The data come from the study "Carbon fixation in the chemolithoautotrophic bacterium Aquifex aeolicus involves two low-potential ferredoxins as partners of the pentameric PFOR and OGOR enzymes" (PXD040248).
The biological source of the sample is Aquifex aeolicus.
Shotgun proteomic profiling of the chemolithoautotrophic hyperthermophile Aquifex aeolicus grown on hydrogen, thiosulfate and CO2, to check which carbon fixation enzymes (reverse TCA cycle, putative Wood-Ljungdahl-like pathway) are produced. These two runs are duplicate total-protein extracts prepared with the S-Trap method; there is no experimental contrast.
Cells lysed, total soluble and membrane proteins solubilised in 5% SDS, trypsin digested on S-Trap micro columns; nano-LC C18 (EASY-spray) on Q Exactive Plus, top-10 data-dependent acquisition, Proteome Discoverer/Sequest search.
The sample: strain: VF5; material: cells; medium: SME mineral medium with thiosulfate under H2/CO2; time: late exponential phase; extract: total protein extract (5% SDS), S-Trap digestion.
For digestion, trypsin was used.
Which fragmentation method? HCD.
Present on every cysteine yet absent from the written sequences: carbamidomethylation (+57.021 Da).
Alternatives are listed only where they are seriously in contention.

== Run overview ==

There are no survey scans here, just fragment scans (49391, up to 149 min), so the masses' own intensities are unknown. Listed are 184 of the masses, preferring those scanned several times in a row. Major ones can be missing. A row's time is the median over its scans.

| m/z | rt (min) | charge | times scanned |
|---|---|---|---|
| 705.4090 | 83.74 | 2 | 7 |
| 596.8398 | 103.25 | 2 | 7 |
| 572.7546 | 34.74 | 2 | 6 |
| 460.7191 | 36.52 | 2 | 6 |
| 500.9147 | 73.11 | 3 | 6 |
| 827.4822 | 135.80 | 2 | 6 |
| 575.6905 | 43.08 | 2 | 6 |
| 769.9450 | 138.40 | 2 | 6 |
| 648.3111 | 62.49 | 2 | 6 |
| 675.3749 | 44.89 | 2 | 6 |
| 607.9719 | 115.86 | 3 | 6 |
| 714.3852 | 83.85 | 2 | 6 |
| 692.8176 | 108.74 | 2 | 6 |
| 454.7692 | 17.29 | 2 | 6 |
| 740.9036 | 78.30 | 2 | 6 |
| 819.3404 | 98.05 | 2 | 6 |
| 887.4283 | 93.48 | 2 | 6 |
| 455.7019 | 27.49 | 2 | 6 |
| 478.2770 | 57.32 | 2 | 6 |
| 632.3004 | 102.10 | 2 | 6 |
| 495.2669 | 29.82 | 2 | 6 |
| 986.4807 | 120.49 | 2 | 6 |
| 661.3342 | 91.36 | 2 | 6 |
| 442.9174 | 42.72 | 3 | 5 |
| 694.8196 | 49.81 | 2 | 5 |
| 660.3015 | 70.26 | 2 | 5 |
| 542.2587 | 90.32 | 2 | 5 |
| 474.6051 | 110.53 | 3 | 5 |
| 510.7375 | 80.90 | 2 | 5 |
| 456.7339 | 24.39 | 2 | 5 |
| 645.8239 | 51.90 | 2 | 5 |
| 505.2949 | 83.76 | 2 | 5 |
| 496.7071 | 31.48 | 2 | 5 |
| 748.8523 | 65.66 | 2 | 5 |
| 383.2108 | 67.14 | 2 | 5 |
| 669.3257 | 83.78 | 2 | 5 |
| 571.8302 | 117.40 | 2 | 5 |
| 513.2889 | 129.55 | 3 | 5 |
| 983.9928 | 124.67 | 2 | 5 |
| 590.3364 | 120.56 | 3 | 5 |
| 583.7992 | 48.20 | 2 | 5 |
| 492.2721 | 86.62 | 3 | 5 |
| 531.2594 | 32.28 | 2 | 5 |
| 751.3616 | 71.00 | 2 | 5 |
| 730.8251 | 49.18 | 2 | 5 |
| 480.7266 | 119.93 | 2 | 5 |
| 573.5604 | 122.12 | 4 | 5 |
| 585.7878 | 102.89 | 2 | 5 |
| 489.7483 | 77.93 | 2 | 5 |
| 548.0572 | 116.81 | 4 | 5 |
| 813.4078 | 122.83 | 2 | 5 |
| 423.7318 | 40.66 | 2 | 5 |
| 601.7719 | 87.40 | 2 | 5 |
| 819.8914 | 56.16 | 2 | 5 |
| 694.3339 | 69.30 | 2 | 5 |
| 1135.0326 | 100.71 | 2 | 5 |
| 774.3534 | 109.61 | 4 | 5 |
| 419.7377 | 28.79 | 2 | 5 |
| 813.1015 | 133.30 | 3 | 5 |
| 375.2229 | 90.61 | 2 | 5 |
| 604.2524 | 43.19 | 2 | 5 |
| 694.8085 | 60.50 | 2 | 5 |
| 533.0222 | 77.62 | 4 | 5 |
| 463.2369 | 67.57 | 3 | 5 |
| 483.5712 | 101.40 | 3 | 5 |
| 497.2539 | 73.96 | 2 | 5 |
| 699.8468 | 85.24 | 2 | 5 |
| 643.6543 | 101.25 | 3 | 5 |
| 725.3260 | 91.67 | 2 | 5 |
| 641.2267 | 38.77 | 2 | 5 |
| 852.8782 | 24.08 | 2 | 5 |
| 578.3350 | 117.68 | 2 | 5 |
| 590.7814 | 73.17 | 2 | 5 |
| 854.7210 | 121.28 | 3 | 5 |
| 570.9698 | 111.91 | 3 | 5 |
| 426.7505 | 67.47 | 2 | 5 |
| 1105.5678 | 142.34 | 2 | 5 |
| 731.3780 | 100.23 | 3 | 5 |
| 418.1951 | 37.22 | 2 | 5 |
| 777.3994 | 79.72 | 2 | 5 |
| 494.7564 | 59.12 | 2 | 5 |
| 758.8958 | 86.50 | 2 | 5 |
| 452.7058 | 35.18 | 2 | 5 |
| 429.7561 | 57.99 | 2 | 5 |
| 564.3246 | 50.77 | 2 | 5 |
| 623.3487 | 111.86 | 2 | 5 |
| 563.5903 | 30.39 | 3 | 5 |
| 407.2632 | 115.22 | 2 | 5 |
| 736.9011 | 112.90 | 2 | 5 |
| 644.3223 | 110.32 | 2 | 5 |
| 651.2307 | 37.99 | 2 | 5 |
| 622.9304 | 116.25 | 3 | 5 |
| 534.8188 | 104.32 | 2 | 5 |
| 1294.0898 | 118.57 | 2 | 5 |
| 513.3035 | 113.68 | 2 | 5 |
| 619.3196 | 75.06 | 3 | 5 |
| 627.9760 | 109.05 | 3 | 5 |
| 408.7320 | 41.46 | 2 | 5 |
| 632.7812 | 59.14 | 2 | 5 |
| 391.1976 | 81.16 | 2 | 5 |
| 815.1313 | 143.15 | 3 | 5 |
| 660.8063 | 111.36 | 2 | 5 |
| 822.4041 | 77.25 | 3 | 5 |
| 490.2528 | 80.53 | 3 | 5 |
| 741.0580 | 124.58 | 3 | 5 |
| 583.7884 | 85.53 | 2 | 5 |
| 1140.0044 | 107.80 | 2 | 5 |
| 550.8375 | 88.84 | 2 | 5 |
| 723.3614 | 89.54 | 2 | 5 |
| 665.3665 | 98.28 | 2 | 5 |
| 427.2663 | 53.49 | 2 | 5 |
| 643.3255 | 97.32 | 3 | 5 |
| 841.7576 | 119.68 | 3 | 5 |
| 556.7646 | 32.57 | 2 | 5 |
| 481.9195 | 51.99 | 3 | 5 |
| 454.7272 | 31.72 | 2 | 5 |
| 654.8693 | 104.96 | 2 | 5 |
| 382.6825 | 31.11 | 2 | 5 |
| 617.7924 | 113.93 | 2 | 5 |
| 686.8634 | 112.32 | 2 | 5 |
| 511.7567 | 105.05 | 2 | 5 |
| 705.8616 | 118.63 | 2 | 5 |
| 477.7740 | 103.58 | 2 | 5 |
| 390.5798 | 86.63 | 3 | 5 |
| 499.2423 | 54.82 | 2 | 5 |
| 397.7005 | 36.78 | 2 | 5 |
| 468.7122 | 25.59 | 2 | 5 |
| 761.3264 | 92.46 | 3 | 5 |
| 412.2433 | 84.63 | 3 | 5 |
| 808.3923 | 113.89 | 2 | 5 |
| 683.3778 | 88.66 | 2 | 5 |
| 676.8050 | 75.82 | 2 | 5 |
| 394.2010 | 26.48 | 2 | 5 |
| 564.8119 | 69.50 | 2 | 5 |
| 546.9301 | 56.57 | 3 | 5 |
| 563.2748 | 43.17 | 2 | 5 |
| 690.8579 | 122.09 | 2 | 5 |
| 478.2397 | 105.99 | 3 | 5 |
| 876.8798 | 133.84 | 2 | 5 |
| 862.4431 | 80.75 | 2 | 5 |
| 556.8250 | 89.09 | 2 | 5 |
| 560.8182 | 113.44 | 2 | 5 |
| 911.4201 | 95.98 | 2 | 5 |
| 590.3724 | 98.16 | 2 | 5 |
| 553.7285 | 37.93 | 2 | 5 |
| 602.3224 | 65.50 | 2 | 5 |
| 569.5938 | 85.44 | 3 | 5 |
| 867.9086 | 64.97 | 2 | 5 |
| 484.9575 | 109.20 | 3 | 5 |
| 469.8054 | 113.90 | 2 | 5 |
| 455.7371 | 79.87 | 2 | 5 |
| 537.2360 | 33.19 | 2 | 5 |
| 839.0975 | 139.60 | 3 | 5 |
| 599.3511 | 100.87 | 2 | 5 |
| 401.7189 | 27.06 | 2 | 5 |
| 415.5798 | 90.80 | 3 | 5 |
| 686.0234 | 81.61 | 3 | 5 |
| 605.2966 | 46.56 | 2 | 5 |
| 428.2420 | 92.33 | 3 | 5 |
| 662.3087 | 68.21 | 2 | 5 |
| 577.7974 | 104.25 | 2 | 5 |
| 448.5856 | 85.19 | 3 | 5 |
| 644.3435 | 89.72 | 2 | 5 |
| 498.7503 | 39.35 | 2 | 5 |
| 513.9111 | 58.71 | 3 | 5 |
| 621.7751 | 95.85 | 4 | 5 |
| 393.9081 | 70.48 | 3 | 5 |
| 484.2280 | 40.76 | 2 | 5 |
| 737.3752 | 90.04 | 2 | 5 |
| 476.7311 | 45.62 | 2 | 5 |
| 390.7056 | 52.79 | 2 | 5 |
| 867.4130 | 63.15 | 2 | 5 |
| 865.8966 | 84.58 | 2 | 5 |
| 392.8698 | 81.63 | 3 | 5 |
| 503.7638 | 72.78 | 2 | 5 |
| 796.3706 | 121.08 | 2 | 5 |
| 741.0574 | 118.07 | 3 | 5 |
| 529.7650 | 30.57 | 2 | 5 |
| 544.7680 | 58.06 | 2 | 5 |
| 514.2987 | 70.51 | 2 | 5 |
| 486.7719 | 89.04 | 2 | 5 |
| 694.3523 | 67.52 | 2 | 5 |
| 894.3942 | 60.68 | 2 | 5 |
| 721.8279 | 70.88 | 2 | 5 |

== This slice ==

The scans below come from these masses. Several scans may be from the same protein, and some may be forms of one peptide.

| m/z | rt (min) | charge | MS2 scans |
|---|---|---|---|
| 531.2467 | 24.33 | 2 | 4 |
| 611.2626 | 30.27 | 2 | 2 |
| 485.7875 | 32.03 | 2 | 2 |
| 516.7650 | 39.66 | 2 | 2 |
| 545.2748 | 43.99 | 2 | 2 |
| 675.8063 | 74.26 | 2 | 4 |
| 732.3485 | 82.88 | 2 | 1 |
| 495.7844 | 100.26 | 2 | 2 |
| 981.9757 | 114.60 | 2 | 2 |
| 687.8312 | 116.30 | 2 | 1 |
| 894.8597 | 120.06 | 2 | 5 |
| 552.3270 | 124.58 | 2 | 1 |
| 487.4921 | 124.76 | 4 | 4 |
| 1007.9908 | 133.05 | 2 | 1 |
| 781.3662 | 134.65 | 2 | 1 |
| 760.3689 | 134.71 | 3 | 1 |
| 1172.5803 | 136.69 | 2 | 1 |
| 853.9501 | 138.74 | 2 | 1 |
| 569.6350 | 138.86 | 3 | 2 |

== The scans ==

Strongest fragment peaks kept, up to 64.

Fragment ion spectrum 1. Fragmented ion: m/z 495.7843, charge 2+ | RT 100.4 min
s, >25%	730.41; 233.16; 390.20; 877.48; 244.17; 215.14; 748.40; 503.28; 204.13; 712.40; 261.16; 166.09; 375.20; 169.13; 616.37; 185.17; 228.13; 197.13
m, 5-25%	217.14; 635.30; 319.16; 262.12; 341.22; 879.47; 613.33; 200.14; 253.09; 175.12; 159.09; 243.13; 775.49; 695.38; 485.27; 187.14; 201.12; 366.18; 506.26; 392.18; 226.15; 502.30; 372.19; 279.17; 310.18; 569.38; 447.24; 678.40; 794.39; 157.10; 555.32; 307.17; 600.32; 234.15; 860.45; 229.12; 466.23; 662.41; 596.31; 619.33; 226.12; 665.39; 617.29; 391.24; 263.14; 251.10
ID: IFNLIADGK
Certainty: secure
Source protein: Valine--tRNA ligase (valS, O67411)
Matched peaks:
- 730.41: y7
- 233.16: a2
- 390.20: y4
- 877.48: y8
- 503.28: y5
- 204.13: y2
- 712.40: y7-H2O
- 261.16: b2
- 375.20: b3
- 616.37: y6
- 228.13: NL internal
- 319.16: y3
- 262.12: FN internal
- 341.22: NLI internal
- 200.14: NL-CO internal
- 485.27: y5-H2O
- 372.19: y4-H2O
- 860.45: y8-NH3

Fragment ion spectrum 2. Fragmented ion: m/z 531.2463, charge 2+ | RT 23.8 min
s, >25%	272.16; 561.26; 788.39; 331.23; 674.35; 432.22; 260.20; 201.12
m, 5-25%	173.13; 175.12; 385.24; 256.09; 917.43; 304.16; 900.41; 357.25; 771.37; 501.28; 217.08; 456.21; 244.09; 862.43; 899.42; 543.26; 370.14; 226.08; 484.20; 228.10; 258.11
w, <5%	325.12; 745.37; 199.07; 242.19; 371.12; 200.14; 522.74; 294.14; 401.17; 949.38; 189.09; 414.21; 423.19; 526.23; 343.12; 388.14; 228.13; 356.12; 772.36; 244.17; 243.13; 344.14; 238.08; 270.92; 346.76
ID: GSENLEQER
Certainty: secure
Source protein: Valine--tRNA ligase (valS, O67411)
Matched peaks:
- 561.26: y4
- 788.39: y6
- 674.35: y5
- 432.22: y3
- 175.12: y1
- 256.09: b3-H2O
- 917.43: y7
- 304.16: y2
- 900.41: y7-NH3
- 771.37: y6-NH3
- 217.08: SE internal
- 244.09: EN internal
- 899.42: y7-H2O
- 543.26: y4-H2O
- 370.14: b4-H2O
- 226.08: EN-H2O internal
- 484.20: b5-NH3
- 258.11: EQ internal
- 199.07: SE-H2O internal
- 371.12: b4-NH3
- 200.14: NL-CO internal
- 189.09: SE-CO internal
- 414.21: y3-H2O
- 228.13: NL internal
- 243.13: LE internal

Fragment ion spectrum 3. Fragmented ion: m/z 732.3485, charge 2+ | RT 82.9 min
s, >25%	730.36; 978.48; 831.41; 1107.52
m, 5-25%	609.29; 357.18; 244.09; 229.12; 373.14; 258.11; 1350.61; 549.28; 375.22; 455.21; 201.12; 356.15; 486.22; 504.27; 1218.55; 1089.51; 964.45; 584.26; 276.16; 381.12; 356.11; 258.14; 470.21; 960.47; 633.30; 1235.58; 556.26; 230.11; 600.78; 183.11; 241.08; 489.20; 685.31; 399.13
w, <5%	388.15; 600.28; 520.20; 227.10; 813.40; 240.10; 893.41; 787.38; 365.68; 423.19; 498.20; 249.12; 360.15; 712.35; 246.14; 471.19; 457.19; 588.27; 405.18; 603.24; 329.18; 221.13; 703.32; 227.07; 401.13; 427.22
ID: IDQEFTPEEVEK
Certainty: secure
Source protein: Valine--tRNA ligase (valS, O67411)
Matched peaks:
- 730.36: y6
- 978.48: y8
- 831.41: y7
- 1107.52: y9
- 609.29: y10-H2O 2+
- 357.18: b3
- 244.09: DQ internal
- 229.12: b2
- 373.14: DQE internal
- 258.11: QE internal
- 1350.61: y11
- 375.22: y3
- 455.21: PEEV internal
- 201.12: a2
- 356.15: PEE internal
- 486.22: b4
- 504.27: y4
- 1218.55: y10-NH3
- 1089.51: y9-H2O
- 584.26: PEEVE internal
- 276.16: y2
- 258.14: y2-H2O
- 960.47: y8-H2O
- 633.30: y5
- 1235.58: y10
- 230.11: QE-CO internal
- 520.20: DQEF internal
- 227.10: PE internal
- 813.40: y7-H2O
- 240.10: QE-H2O internal
- 365.68: y6 2+
- 249.12: FT internal
- 712.35: y6-H2O
- 457.19: TPEE internal
- 405.18: QEF internal
- 329.18: a3
- 221.13: FT-CO internal

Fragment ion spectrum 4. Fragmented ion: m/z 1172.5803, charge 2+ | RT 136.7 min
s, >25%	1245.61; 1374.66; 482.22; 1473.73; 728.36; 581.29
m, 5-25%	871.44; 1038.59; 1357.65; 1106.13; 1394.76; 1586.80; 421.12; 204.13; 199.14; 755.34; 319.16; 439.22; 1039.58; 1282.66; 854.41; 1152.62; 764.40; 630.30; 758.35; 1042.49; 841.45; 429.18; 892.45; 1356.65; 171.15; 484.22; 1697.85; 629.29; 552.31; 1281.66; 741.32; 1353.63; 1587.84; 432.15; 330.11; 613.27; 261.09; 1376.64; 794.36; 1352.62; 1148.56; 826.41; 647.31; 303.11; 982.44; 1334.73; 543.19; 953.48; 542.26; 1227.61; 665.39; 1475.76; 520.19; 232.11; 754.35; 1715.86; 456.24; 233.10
ID: VVMGNEQLVEPGSYLFVYDGK
Certainty: secure
Source protein: Valine--tRNA ligase (valS, O67411)
Matched peaks:
- 1245.61: y11
- 1374.66: y12
- 482.22: y4
- 1473.73: y13
- 728.36: y6
- 581.29: y5
- 871.44: b8
- 1357.65: y12-NH3
- 1586.80: y14
- 204.13: y2
- 199.14: b2
- 319.16: y3
- 854.41: b8-NH3
- 630.30: b6
- 758.35: b7
- 841.45: y7
- 1356.65: y12-H2O
- 171.15: a2
- 484.22: b5-NH3
- 1697.85: y15-NH3
- 741.32: b7-NH3
- 432.15: MGNE internal
- 613.27: b6-NH3
- 1148.56: y10
- 303.11: MGN internal
- 953.48: b9-NH3
- 1227.61: y11-H2O

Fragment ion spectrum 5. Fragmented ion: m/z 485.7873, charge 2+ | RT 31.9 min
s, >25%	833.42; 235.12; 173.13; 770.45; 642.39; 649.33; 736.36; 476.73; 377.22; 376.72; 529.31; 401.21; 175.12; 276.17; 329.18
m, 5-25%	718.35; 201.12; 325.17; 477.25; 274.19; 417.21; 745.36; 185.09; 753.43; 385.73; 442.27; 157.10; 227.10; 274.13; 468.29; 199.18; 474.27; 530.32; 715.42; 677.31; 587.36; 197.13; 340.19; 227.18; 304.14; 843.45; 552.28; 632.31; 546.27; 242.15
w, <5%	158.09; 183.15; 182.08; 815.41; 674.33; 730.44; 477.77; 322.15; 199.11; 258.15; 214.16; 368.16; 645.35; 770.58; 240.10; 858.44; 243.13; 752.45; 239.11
ID: SIQIKPER
Certainty: secure
Source protein: Valine--tRNA ligase (valS, O67411)
Matched peaks:
- 173.13: a2
- 770.45: y6
- 642.39: y5
- 377.22: y6-NH3 2+
- 376.72: y6-H2O 2+
- 529.31: y4
- 401.21: y3
- 175.12: y1
- 329.18: b3
- 201.12: b2
- 753.43: y6-NH3
- 385.73: y6 2+
- 442.27: b4
- 158.09: y1-NH3
- 752.45: y6-H2O

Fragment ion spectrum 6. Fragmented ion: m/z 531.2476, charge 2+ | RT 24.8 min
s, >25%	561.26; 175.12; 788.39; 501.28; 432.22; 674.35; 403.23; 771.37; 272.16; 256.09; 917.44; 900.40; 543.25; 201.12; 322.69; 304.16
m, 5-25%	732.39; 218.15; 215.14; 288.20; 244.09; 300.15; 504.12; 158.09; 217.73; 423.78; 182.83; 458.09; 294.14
Same precursor as scan 2. Shared peaks include scan 2's y1, y2, y3, y4, y5, y6 and y7.
ID: GSENLEQER
Certainty: secure
Source protein: Valine--tRNA ligase (valS, O67411)
Matched peaks:
- 561.26: y4
- 175.12: y1
- 788.39: y6
- 432.22: y3
- 674.35: y5
- 771.37: y6-NH3
- 256.09: b3-H2O
- 917.44: y7
- 900.40: y7-NH3
- 543.25: y4-H2O
- 304.16: y2
- 244.09: EN internal
- 158.09: y1-NH3

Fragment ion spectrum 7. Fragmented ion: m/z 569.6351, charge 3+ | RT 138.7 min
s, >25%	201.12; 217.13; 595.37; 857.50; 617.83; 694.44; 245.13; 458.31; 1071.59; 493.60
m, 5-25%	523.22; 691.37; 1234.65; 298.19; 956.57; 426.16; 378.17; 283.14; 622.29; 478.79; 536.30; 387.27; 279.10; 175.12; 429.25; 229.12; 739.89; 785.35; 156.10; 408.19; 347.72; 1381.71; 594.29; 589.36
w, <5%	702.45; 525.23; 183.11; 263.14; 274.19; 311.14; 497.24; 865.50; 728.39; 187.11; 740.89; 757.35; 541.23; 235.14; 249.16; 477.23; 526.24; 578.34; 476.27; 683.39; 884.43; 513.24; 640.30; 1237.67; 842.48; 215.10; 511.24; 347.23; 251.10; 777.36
ID: DIPFYDVYVHALVR
Certainty: secure
Source protein: Valine--tRNA ligase (valS, O67411)
Matched peaks:
- 201.12: a2
- 217.13: PF-CO internal
- 595.37: y5
- 857.50: y7
- 617.83: y10 2+
- 694.44: y6
- 245.13: PF internal
- 458.31: y4
- 1071.59: y9
- 493.60: y12 3+
- 523.22: PFYD internal
- 691.37: y11 2+
- 1234.65: y10
- 298.19: y5 2+
- 956.57: y8
- 426.16: FYD internal
- 378.17: YDV internal
- 283.14: FY-CO internal
- 622.29: PFYDV internal
- 478.79: y8 2+
- 536.30: y9 2+
- 387.27: y3
- 279.10: YD internal
- 175.12: y1
- 429.25: y7 2+
- 229.12: b2
- 739.89: y12 2+
- 785.35: PFYDVY internal
- 408.19: PFY internal
- 347.72: y6 2+
- 525.23: FYDV internal
- 263.14: VY internal
- 274.19: y2
- 311.14: FY internal
- 187.11: DV-CO internal
- 541.23: YDVY internal
- 235.14: VY-CO internal
- 477.23: DVYV internal
- 578.34: y5-NH3
- 215.10: DV internal
- 251.10: YD-CO internal

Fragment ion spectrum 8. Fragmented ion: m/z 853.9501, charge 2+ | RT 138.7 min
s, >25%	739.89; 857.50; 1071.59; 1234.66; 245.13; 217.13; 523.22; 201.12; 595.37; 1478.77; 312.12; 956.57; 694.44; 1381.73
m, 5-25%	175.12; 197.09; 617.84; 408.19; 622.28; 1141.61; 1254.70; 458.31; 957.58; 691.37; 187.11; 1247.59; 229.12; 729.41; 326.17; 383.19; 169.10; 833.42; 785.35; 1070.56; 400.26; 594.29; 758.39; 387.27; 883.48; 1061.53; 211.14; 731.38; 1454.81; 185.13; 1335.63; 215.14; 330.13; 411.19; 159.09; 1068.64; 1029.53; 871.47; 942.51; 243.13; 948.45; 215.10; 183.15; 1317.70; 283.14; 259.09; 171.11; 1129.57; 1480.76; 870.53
The same neutral mass as scan 7, at another charge and at about the same time. Shared peaks include that scan's y6, y7, y8, y9, y10, y10 2+, y11 2+ and y12 2+.
ID: DIPFYDVYVHALVR
Certainty: secure
Source protein: Valine--tRNA ligase (valS, O67411)
Matched peaks:
- 739.89: y12 2+
- 857.50: y7
- 1071.59: y9
- 1234.66: y10
- 245.13: PF internal
- 217.13: PF-CO internal
- 523.22: PFYD internal
- 201.12: a2
- 595.37: y5
- 1478.77: y12
- 956.57: y8
- 694.44: y6
- 1381.73: y11
- 175.12: y1
- 617.84: y10 2+
- 408.19: PFY internal
- 622.28: PFYDV internal
- 458.31: y4
- 691.37: y11 2+
- 187.11: DV-CO internal
- 229.12: b2
- 326.17: b3
- 785.35: PFYDVY internal
- 387.27: y3
- 211.14: IP internal
- 731.38: y12-NH3 2+
- 185.13: AL internal
- 215.10: DV internal
- 183.15: IP-CO internal

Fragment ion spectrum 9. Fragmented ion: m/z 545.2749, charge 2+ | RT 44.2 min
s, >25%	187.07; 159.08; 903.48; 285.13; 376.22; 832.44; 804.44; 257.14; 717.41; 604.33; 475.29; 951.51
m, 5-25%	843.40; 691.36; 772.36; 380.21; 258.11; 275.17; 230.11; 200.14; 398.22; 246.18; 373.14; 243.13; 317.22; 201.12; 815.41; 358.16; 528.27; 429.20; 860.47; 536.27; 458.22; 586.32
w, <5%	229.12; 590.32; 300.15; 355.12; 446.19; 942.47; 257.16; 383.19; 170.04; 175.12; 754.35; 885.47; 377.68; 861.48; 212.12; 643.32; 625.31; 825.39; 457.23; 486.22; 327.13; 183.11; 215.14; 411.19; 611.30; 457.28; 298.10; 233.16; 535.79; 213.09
ID: GEADLEVTQK
Certainty: secure
Source protein: Valine--tRNA ligase (valS, O67411)
Matched peaks:
- 187.07: b2
- 159.08: a2
- 903.48: y8
- 376.22: y3
- 832.44: y7
- 717.41: y6
- 604.33: y5
- 475.29: y4
- 258.11: b3
- 275.17: y2
- 230.11: a3
- 373.14: b4
- 243.13: LE internal
- 201.12: VT internal
- 815.41: y7-NH3
- 358.16: DLE internal
- 429.20: EADL internal
- 536.27: precursor-H2O 2+
- 458.22: a5
- 586.32: y5-H2O
- 229.12: DL internal
- 300.15: ADL internal
- 355.12: b4-H2O
- 257.16: y2-H2O
- 885.47: y8-H2O
- 457.23: DLEV internal
- 486.22: b5
- 183.11: VT-H2O internal
- 215.14: LE-CO internal
Probable second peptide in the scan: HFITGSEAVK [z=2] - y2 246.18, b2 285.13, y3 317.22, b3 398.22, y6 590.32, b6 643.32, y7 691.36, b7 772.36, y8 804.44, b8 843.40, b9 942.47, y9 951.51

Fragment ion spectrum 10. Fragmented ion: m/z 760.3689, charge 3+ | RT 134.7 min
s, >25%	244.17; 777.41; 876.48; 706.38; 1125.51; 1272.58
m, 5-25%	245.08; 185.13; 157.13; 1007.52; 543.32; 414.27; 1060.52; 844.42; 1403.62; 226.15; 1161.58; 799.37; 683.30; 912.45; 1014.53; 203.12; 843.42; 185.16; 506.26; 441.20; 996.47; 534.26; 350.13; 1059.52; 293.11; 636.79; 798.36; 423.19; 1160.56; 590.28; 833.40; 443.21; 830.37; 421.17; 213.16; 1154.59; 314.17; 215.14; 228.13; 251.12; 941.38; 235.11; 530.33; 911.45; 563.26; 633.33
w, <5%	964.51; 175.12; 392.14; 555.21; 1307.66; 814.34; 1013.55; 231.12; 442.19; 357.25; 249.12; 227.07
ID: LAEEFKDYEFMVAYEGLPK
Certainty: secure
Source protein: Valine--tRNA ligase (valS, O67411)
Matched peaks:
- 244.17: y2
- 777.41: y7
- 876.48: y8
- 706.38: y6
- 1125.51: b9
- 1272.58: b10
- 185.13: b2
- 157.13: a2
- 1007.52: y9
- 543.32: y5
- 414.27: y4
- 1403.62: b11
- 226.15: y2-H2O
- 203.12: MV-CO internal
- 996.47: b8
- 534.26: EEFK internal
- 350.13: YEG internal
- 293.11: YE internal
- 636.79: b10 2+
- 590.28: b5
- 833.40: b7
- 443.21: b4
- 421.17: AYEG internal
- 1154.59: y10
- 314.17: b3
- 235.11: AY internal
- 563.26: b9 2+
- 555.21: DYEF internal
- 231.12: MV internal
- 357.25: y3

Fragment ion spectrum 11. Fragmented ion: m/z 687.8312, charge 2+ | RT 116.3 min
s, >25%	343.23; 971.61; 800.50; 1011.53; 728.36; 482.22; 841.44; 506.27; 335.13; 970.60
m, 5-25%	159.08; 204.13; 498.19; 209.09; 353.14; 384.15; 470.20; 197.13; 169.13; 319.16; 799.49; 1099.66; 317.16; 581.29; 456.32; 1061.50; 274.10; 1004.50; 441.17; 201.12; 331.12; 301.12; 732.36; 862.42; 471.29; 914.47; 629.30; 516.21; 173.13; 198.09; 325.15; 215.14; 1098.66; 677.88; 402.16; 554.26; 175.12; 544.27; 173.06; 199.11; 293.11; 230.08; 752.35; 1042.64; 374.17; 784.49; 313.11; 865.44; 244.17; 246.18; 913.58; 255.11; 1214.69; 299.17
Relative to scan 4, this peptide measures about 969.50 Da lighter. Recurring here: that scan's y2, y3, y4, y5, y6 and y7.
ID: EPGSYLFVYDGK
Certainty: secure
Source protein: Valine--tRNA ligase (valS, O67411)
Matched peaks:
- 728.36: y6
- 482.22: y4
- 841.44: y7
- 204.13: y2
- 209.09: b2-H2O
- 353.14: b4-H2O
- 319.16: y3
- 581.29: y5
- 1004.50: y8
- 629.30: b6-H2O
- 516.21: b5-H2O
- 199.11: a2

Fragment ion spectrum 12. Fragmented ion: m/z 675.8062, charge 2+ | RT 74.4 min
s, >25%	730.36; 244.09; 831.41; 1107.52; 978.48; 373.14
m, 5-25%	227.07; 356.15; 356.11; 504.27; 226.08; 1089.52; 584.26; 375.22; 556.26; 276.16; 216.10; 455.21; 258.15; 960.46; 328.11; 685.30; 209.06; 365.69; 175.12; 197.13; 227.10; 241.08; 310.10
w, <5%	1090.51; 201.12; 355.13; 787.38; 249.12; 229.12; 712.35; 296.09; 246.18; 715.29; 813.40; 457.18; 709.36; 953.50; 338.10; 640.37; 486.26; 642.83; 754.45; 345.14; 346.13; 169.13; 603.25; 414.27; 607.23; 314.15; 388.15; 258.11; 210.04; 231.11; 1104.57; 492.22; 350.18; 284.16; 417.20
Compared with scan 3, the neutral mass is about 113.08 Da lighter. The peaks in common include that scan's y2, y3, y4, y6, y6 2+, y7, y8 and y9. Moved by the same mass: that scan's b3 to 244.09 (b2 here), b4 to 373.14 (b3 here).
ID: DQEFTPEEVEK
Certainty: secure
Source protein: Valine--tRNA ligase (valS, O67411)
Matched peaks:
- 730.36: y6
- 244.09: b2
- 831.41: y7
- 1107.52: y9
- 978.48: y8
- 373.14: b3
- 227.07: b2-NH3
- 356.15: PEE internal
- 356.11: b3-NH3
- 504.27: y4
- 226.08: b2-H2O
- 584.26: PEEVE internal
- 375.22: y3
- 276.16: y2
- 216.10: a2
- 455.21: PEEV internal
- 258.15: y2-H2O
- 960.46: y8-H2O
- 365.69: y6 2+
- 227.10: PE internal
- 201.12: EV-CO internal
- 355.13: b3-H2O
- 249.12: FT internal
- 229.12: EV internal
- 712.35: y6-H2O
- 813.40: y7-H2O
- 486.26: y4-H2O
- 345.14: a3
- 603.25: b5-H2O
- 258.11: QE internal
- 231.11: FT-H2O internal

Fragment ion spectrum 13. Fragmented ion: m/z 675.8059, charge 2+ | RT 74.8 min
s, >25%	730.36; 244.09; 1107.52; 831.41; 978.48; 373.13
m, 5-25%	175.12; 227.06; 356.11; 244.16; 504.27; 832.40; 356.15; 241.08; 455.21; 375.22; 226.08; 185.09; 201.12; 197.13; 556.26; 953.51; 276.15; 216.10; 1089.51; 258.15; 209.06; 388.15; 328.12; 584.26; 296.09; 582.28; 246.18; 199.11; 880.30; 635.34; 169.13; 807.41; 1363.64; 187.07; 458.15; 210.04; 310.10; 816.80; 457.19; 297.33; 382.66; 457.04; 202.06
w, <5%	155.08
Same precursor as scan 12 and at about the same time. Shared peaks include scan 12's b3, y2, y3, y4, y6, y7, y8 and y9.
ID: DQEFTPEEVEK
Certainty: secure
Source protein: Valine--tRNA ligase (valS, O67411)
Matched peaks:
- 730.36: y6
- 244.09: b2
- 1107.52: y9
- 831.41: y7
- 978.48: y8
- 373.13: b3
- 227.06: b2-NH3
- 356.11: b3-NH3
- 504.27: y4
- 356.15: PEE internal
- 455.21: PEEV internal
- 375.22: y3
- 226.08: b2-H2O
- 276.15: y2
- 216.10: a2
- 1089.51: y9-H2O
- 258.15: y2-H2O
- 584.26: PEEVE internal
- 199.11: TP internal
- 457.19: TPEE internal

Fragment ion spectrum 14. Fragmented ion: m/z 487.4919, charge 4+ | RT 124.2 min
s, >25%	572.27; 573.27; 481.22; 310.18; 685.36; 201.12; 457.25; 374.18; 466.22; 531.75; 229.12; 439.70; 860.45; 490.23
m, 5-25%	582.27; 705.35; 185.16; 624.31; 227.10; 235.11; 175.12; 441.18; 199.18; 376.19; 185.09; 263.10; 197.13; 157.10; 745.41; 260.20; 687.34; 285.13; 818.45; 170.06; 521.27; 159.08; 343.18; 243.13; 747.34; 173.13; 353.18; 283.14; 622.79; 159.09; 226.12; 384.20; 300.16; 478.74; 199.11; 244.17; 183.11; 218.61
ID: SPHFVHPEMTVLDFYK
Certainty: secure
Source protein: Valine--tRNA ligase (valS, O67411)
Matched peaks:
- 572.27: y4
- 573.27: b10-H2O 2+
- 310.18: y2
- 685.36: y5
- 201.12: TV internal
- 457.25: y3
- 466.22: b8 2+
- 531.75: b9 2+
- 229.12: LD internal
- 582.27: b10 2+
- 705.35: b6
- 227.10: PE internal
- 235.11: DF-CO internal
- 376.19: LDF internal
- 185.09: b2
- 263.10: DF internal
- 157.10: a2
- 687.34: b6-H2O
- 521.27: HFVH internal
- 343.18: y5 2+
- 173.13: TV-CO internal
- 353.18: b6 2+
- 622.79: b11-H2O 2+
- 384.20: y6-NH3 2+
- 199.11: PE-CO internal
- 183.11: TV-H2O internal

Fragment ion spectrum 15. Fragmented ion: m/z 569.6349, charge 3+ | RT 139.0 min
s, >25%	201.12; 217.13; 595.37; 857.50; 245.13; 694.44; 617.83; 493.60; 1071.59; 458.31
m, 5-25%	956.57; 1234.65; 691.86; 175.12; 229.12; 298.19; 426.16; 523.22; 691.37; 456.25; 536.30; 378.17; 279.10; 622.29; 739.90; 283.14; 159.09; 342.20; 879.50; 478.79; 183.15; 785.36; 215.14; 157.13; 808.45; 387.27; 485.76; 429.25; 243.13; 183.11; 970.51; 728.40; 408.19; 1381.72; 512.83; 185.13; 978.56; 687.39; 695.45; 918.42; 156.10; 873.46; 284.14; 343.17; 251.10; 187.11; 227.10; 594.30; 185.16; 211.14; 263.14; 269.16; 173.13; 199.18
Same precursor as scan 7 and at about the same time. The peaks in common include that scan's y8 2+, y9, y9 2+, y10, y10 2+, y11 2+, y12 2+ and y12 3+.
ID: DIPFYDVYVHALVR
Certainty: secure
Source protein: Valine--tRNA ligase (valS, O67411)
Matched peaks:
- 201.12: a2
- 217.13: PF-CO internal
- 595.37: y5
- 857.50: y7
- 245.13: PF internal
- 694.44: y6
- 617.83: y10 2+
- 493.60: y12 3+
- 1071.59: y9
- 458.31: y4
- 956.57: y8
- 1234.65: y10
- 175.12: y1
- 229.12: b2
- 298.19: y5 2+
- 426.16: FYD internal
- 523.22: PFYD internal
- 691.37: y11 2+
- 536.30: y9 2+
- 378.17: YDV internal
- 279.10: YD internal
- 622.29: PFYDV internal
- 739.90: y12 2+
- 478.79: y8 2+
- 183.15: IP-CO internal
- 157.13: AL-CO internal
- 387.27: y3
- 429.25: y7 2+
- 408.19: PFY internal
- 1381.72: y11
- 185.13: AL internal
- 251.10: YD-CO internal
- 211.14: IP internal
- 263.14: VY internal

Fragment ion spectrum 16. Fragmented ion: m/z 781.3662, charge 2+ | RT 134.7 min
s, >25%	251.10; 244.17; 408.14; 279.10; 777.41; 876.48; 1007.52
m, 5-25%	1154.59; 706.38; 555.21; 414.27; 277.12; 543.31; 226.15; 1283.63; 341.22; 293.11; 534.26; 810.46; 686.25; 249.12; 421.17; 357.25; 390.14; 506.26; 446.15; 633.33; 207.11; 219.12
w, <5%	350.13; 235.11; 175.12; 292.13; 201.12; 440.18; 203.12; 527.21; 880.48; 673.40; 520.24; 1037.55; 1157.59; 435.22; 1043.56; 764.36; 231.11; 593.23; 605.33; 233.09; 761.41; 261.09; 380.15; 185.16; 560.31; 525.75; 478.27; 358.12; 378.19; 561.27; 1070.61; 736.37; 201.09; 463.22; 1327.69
Against scan 10, this peptide measures about 717.37 Da lighter. The peaks in common include that scan's y3, y4, y5, y6, y7, y8, y9 and y10. Shifted by that mass: that scan's b8 to 279.10 (b2 here), b9 to 408.14 (b3 here), b10 to 555.21 (b4 here), b11 to 686.25 (b5 here).
ID: DYEFMVAYEGLPK
Certainty: secure
Source protein: Valine--tRNA ligase (valS, O67411)
Matched peaks:
- 251.10: a2
- 244.17: y2
- 408.14: b3
- 279.10: b2
- 777.41: y7
- 876.48: y8
- 1007.52: y9
- 1154.59: y10
- 706.38: y6
- 555.21: b4
- 414.27: y4
- 277.12: EF internal
- 543.31: y5
- 226.15: y2-H2O
- 1283.63: y11
- 293.11: YE internal
- 686.25: b5
- 249.12: EF-CO internal
- 421.17: AYEG internal
- 357.25: y3
- 207.11: AY-CO internal
- 350.13: YEG internal
- 235.11: AY internal
- 440.18: YEF internal
- 527.21: a4
- 261.09: b2-H2O
- 380.15: a3
- 378.19: FMV internal
- 463.22: VAYE internal

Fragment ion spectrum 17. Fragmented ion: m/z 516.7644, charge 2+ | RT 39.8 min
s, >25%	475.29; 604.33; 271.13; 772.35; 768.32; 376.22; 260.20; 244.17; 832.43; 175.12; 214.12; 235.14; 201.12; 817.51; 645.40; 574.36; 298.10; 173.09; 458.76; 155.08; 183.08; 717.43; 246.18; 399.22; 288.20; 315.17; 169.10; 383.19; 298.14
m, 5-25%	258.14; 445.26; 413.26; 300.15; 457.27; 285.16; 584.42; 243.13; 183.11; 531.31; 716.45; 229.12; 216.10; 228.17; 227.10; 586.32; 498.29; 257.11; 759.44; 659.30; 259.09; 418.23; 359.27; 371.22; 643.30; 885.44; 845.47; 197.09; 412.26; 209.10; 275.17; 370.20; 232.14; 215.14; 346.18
Against scan 9, this peptide measures about 57.02 Da lighter. The peaks in common include scan 9's y2, y3, y4, y5, y6 and y7.
ID: EADLEVTQK
Certainty: secure
Source protein: Valine--tRNA ligase (valS, O67411)
Matched peaks:
- 475.29: y4
- 604.33: y5
- 376.22: y3
- 832.43: y7
- 298.10: b3-H2O
- 173.09: a2
- 183.08: b2-H2O
- 717.43: y6
- 258.14: y2-NH3
- 457.27: y4-H2O
- 586.32: y5-H2O
- 275.17: y2

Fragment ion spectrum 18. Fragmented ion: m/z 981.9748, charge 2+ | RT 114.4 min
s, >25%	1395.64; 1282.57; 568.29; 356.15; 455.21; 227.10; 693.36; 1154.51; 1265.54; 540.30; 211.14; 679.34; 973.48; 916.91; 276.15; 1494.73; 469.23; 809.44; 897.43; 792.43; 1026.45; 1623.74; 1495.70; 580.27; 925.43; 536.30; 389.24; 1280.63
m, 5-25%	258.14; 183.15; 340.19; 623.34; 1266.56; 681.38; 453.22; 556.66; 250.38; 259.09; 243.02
ID: SPHFVHPEM[Oxidation]TVLDFYK
Certainty: uncertain
Source protein: Valine--tRNA ligase (valS, O67411), if the peptide is right
Matched peaks:
- 1395.64: y11
- 568.29: b5
- 973.48: precursor-NH3 2+
- 1494.73: y12
- 469.23: b4

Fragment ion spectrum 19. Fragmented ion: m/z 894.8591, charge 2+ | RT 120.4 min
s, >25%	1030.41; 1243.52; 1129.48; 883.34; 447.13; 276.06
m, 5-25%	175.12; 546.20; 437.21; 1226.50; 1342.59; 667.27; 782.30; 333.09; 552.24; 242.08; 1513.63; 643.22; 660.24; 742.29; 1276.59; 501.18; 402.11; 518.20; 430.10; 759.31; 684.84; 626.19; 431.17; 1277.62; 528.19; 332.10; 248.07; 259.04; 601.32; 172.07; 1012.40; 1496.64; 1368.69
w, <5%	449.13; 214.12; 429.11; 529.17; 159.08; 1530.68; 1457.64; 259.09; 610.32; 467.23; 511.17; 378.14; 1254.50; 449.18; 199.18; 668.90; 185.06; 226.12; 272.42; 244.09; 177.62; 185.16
ID: DCGNVNVFTDDDFDR
Certainty: secure
Source protein: Valine--tRNA ligase (valS, O67411)
Matched peaks:
- 1030.41: y8
- 1243.52: y10
- 1129.48: y9
- 883.34: y7
- 447.13: b4
- 276.06: b2
- 175.12: y1
- 546.20: b5
- 437.21: y3
- 1226.50: y10-NH3
- 1342.59: y11
- 667.27: y5
- 782.30: y6
- 333.09: b3
- 552.24: y4
- 643.22: b6-NH3
- 660.24: b6
- 742.29: b7-NH3
- 518.20: a5
- 430.10: b4-NH3
- 759.31: b7
- 431.17: CGNV internal
- 528.19: b5-H2O
- 332.10: CGN internal
- 248.07: a2
- 172.07: GN internal
- 1012.40: y8-H2O
- 1496.64: y13-NH3
- 214.12: NV internal
- 429.11: b4-H2O
- 529.17: b5-NH3

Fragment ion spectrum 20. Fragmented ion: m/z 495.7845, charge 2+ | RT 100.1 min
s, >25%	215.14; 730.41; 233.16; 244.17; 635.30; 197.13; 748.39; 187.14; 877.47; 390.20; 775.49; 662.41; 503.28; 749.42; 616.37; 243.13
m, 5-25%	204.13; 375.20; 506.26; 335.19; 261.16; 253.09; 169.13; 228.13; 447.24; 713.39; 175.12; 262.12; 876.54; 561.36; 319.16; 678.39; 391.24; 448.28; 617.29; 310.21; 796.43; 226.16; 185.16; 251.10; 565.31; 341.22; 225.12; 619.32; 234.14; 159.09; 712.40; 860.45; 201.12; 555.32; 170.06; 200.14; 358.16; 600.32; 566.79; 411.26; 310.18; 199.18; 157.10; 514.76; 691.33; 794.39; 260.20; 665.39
Same precursor as scan 1 and at about the same time. The peaks in common include scan 1's b3, y2, y3, y4, y5, y6, y7 and y8.
ID: IFNLIADGK
Certainty: secure
Source protein: Valine--tRNA ligase (valS, O67411)
Matched peaks:
- 730.41: y7
- 233.16: a2
- 877.47: y8
- 390.20: y4
- 503.28: y5
- 616.37: y6
- 204.13: y2
- 375.20: b3
- 261.16: b2
- 713.39: y7-NH3
- 319.16: y3
- 341.22: NLI internal
- 712.40: y7-H2O
- 860.45: y8-NH3

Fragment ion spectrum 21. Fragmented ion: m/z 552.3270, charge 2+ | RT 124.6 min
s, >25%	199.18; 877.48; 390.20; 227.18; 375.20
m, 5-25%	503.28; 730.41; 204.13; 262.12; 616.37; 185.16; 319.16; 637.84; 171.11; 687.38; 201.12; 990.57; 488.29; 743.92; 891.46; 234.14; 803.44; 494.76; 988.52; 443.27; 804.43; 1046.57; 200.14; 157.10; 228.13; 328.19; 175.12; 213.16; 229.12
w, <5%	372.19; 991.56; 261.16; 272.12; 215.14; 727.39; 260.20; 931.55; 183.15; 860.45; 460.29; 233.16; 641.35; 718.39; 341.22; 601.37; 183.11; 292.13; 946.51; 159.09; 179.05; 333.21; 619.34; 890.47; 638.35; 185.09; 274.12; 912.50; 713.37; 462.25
Against scan 20, this peptide measures about 113.09 Da heavier. Shared peaks include that scan's y2, y3, y4, y5, y6, y7 and y8. Shifted by that mass: that scan's b3 to 488.29 (b4 here).
ID: IIFNLIADGK
Certainty: secure
Source protein: Valine--tRNA ligase (valS, O67411)
Matched peaks:
- 199.18: a2
- 877.48: y8
- 390.20: y4
- 227.18: b2
- 375.20: IFN internal
- 503.28: y5
- 730.41: y7
- 204.13: y2
- 262.12: FN internal
- 616.37: y6
- 319.16: y3
- 488.29: b4
- 200.14: NL-CO internal
- 228.13: NL internal
- 372.19: y4-H2O
- 261.16: IF internal
- 860.45: y8-NH3
- 460.29: a4
- 233.16: IF-CO internal
- 341.22: NLI internal
- 601.37: b5
- 713.37: y7-NH3
Probable second peptide in the scan: AVLVDIDKEVIEVSK [z=3] - b2 171.11, y2 234.14, y3 333.21, y4 462.25, y8 931.55, y9 1046.57

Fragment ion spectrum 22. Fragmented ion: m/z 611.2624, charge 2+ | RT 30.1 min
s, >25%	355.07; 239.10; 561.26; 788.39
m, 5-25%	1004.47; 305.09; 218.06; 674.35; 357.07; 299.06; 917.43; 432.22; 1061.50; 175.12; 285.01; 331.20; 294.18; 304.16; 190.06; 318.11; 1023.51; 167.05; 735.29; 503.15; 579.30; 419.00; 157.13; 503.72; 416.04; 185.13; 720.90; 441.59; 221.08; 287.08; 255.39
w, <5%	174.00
Against scan 6, the neutral mass is about 160.03 Da heavier. Shared peaks include that scan's y1, y2, y3, y4, y5, y6 and y7.
ID: CGSENLEQER
Certainty: secure
Source protein: Valine--tRNA ligase (valS, O67411)
Matched peaks:
- 561.26: y4
- 788.39: y6
- 1004.47: y8
- 305.09: b3
- 218.06: b2
- 674.35: y5
- 917.43: y7
- 432.22: y3
- 175.12: y1
- 304.16: y2
- 190.06: a2
- 287.08: b3-H2O

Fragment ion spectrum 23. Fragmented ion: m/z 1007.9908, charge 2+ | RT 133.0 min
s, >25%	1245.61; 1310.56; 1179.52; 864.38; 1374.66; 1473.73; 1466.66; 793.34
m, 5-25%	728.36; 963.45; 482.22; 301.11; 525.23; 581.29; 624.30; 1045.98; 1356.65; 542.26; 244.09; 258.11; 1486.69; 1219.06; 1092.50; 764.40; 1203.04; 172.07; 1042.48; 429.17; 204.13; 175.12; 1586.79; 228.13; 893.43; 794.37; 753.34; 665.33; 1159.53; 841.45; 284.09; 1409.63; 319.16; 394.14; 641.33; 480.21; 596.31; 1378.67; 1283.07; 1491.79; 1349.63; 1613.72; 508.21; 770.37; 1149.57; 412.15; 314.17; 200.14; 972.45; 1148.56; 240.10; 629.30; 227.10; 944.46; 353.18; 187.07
Compared with scan 4, the neutral mass is about 329.18 Da lighter. Shared peaks include that scan's y4, y5, y6, y7, y10, y11, y12 and y13. Moved by the same mass: that scan's b6 to 301.11 (b3 here), b7 to 429.17 (b4 here), b8 to 542.26 (b5 here).
ID: GNEQLVEPGSYLFVYDGK
Certainty: secure
Source protein: Valine--tRNA ligase (valS, O67411)
Matched peaks:
- 1245.61: y11
- 1374.66: y12
- 1473.73: y13
- 728.36: y6
- 482.22: y4
- 301.11: b3
- 525.23: b5-NH3
- 581.29: y5
- 624.30: b6-NH3
- 1356.65: y12-H2O
- 542.26: b5
- 244.09: NE internal
- 258.11: EQ internal
- 172.07: b2
- 429.17: b4
- 204.13: y2
- 753.34: b7-NH3
- 665.33: PGSYLF internal
- 841.45: y7
- 284.09: b3-NH3
- 319.16: y3
- 641.33: b6
- 770.37: b7
- 1149.57: y10 isotope
- 412.15: b4-NH3
- 1148.56: y10
- 240.10: EQ-H2O internal
- 227.10: EP internal

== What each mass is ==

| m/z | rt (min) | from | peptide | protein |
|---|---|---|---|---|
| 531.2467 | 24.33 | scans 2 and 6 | GSENLEQER | valS |
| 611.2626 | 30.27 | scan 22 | CGSENLEQER | valS |
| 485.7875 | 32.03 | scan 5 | SIQIKPER | valS |
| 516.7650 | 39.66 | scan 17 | EADLEVTQK | valS |
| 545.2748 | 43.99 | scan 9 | GEADLEVTQK | valS |
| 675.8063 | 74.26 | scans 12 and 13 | DQEFTPEEVEK | valS |
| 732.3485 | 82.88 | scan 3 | IDQEFTPEEVEK | valS |
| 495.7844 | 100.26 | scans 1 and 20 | IFNLIADGK | valS |
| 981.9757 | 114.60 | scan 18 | SPHFVHPEM[Oxidation]TVLDFYK (uncertain) | valS, if the peptide is right |
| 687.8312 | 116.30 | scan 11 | EPGSYLFVYDGK | valS |
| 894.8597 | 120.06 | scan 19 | DCGNVNVFTDDDFDR | valS |
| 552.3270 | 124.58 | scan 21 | IIFNLIADGK | valS |
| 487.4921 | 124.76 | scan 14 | SPHFVHPEMTVLDFYK | valS |
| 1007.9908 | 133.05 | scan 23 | GNEQLVEPGSYLFVYDGK | valS |
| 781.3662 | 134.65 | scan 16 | DYEFMVAYEGLPK | valS |
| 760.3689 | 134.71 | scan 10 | LAEEFKDYEFMVAYEGLPK | valS |
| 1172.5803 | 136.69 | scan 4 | VVMGNEQLVEPGSYLFVYDGK | valS |
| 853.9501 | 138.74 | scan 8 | DIPFYDVYVHALVR | valS |
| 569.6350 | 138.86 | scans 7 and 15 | DIPFYDVYVHALVR | valS |

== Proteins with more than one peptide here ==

- Scans 1, 2, 3, 4, 5, 6, 7, 8, 9, 10, 11, 12, 13, 14, 15, 16, 17, 19, 20, 21, 22 and 23: 17 peptides of Valine--tRNA ligase (valS, O67411). These scans cover residues 466-484, 486-506, 527-544, 595-609, 614-635, 639-654, 713-722 and 781-794 of its 1165 residues. Scan 18 may belong here too.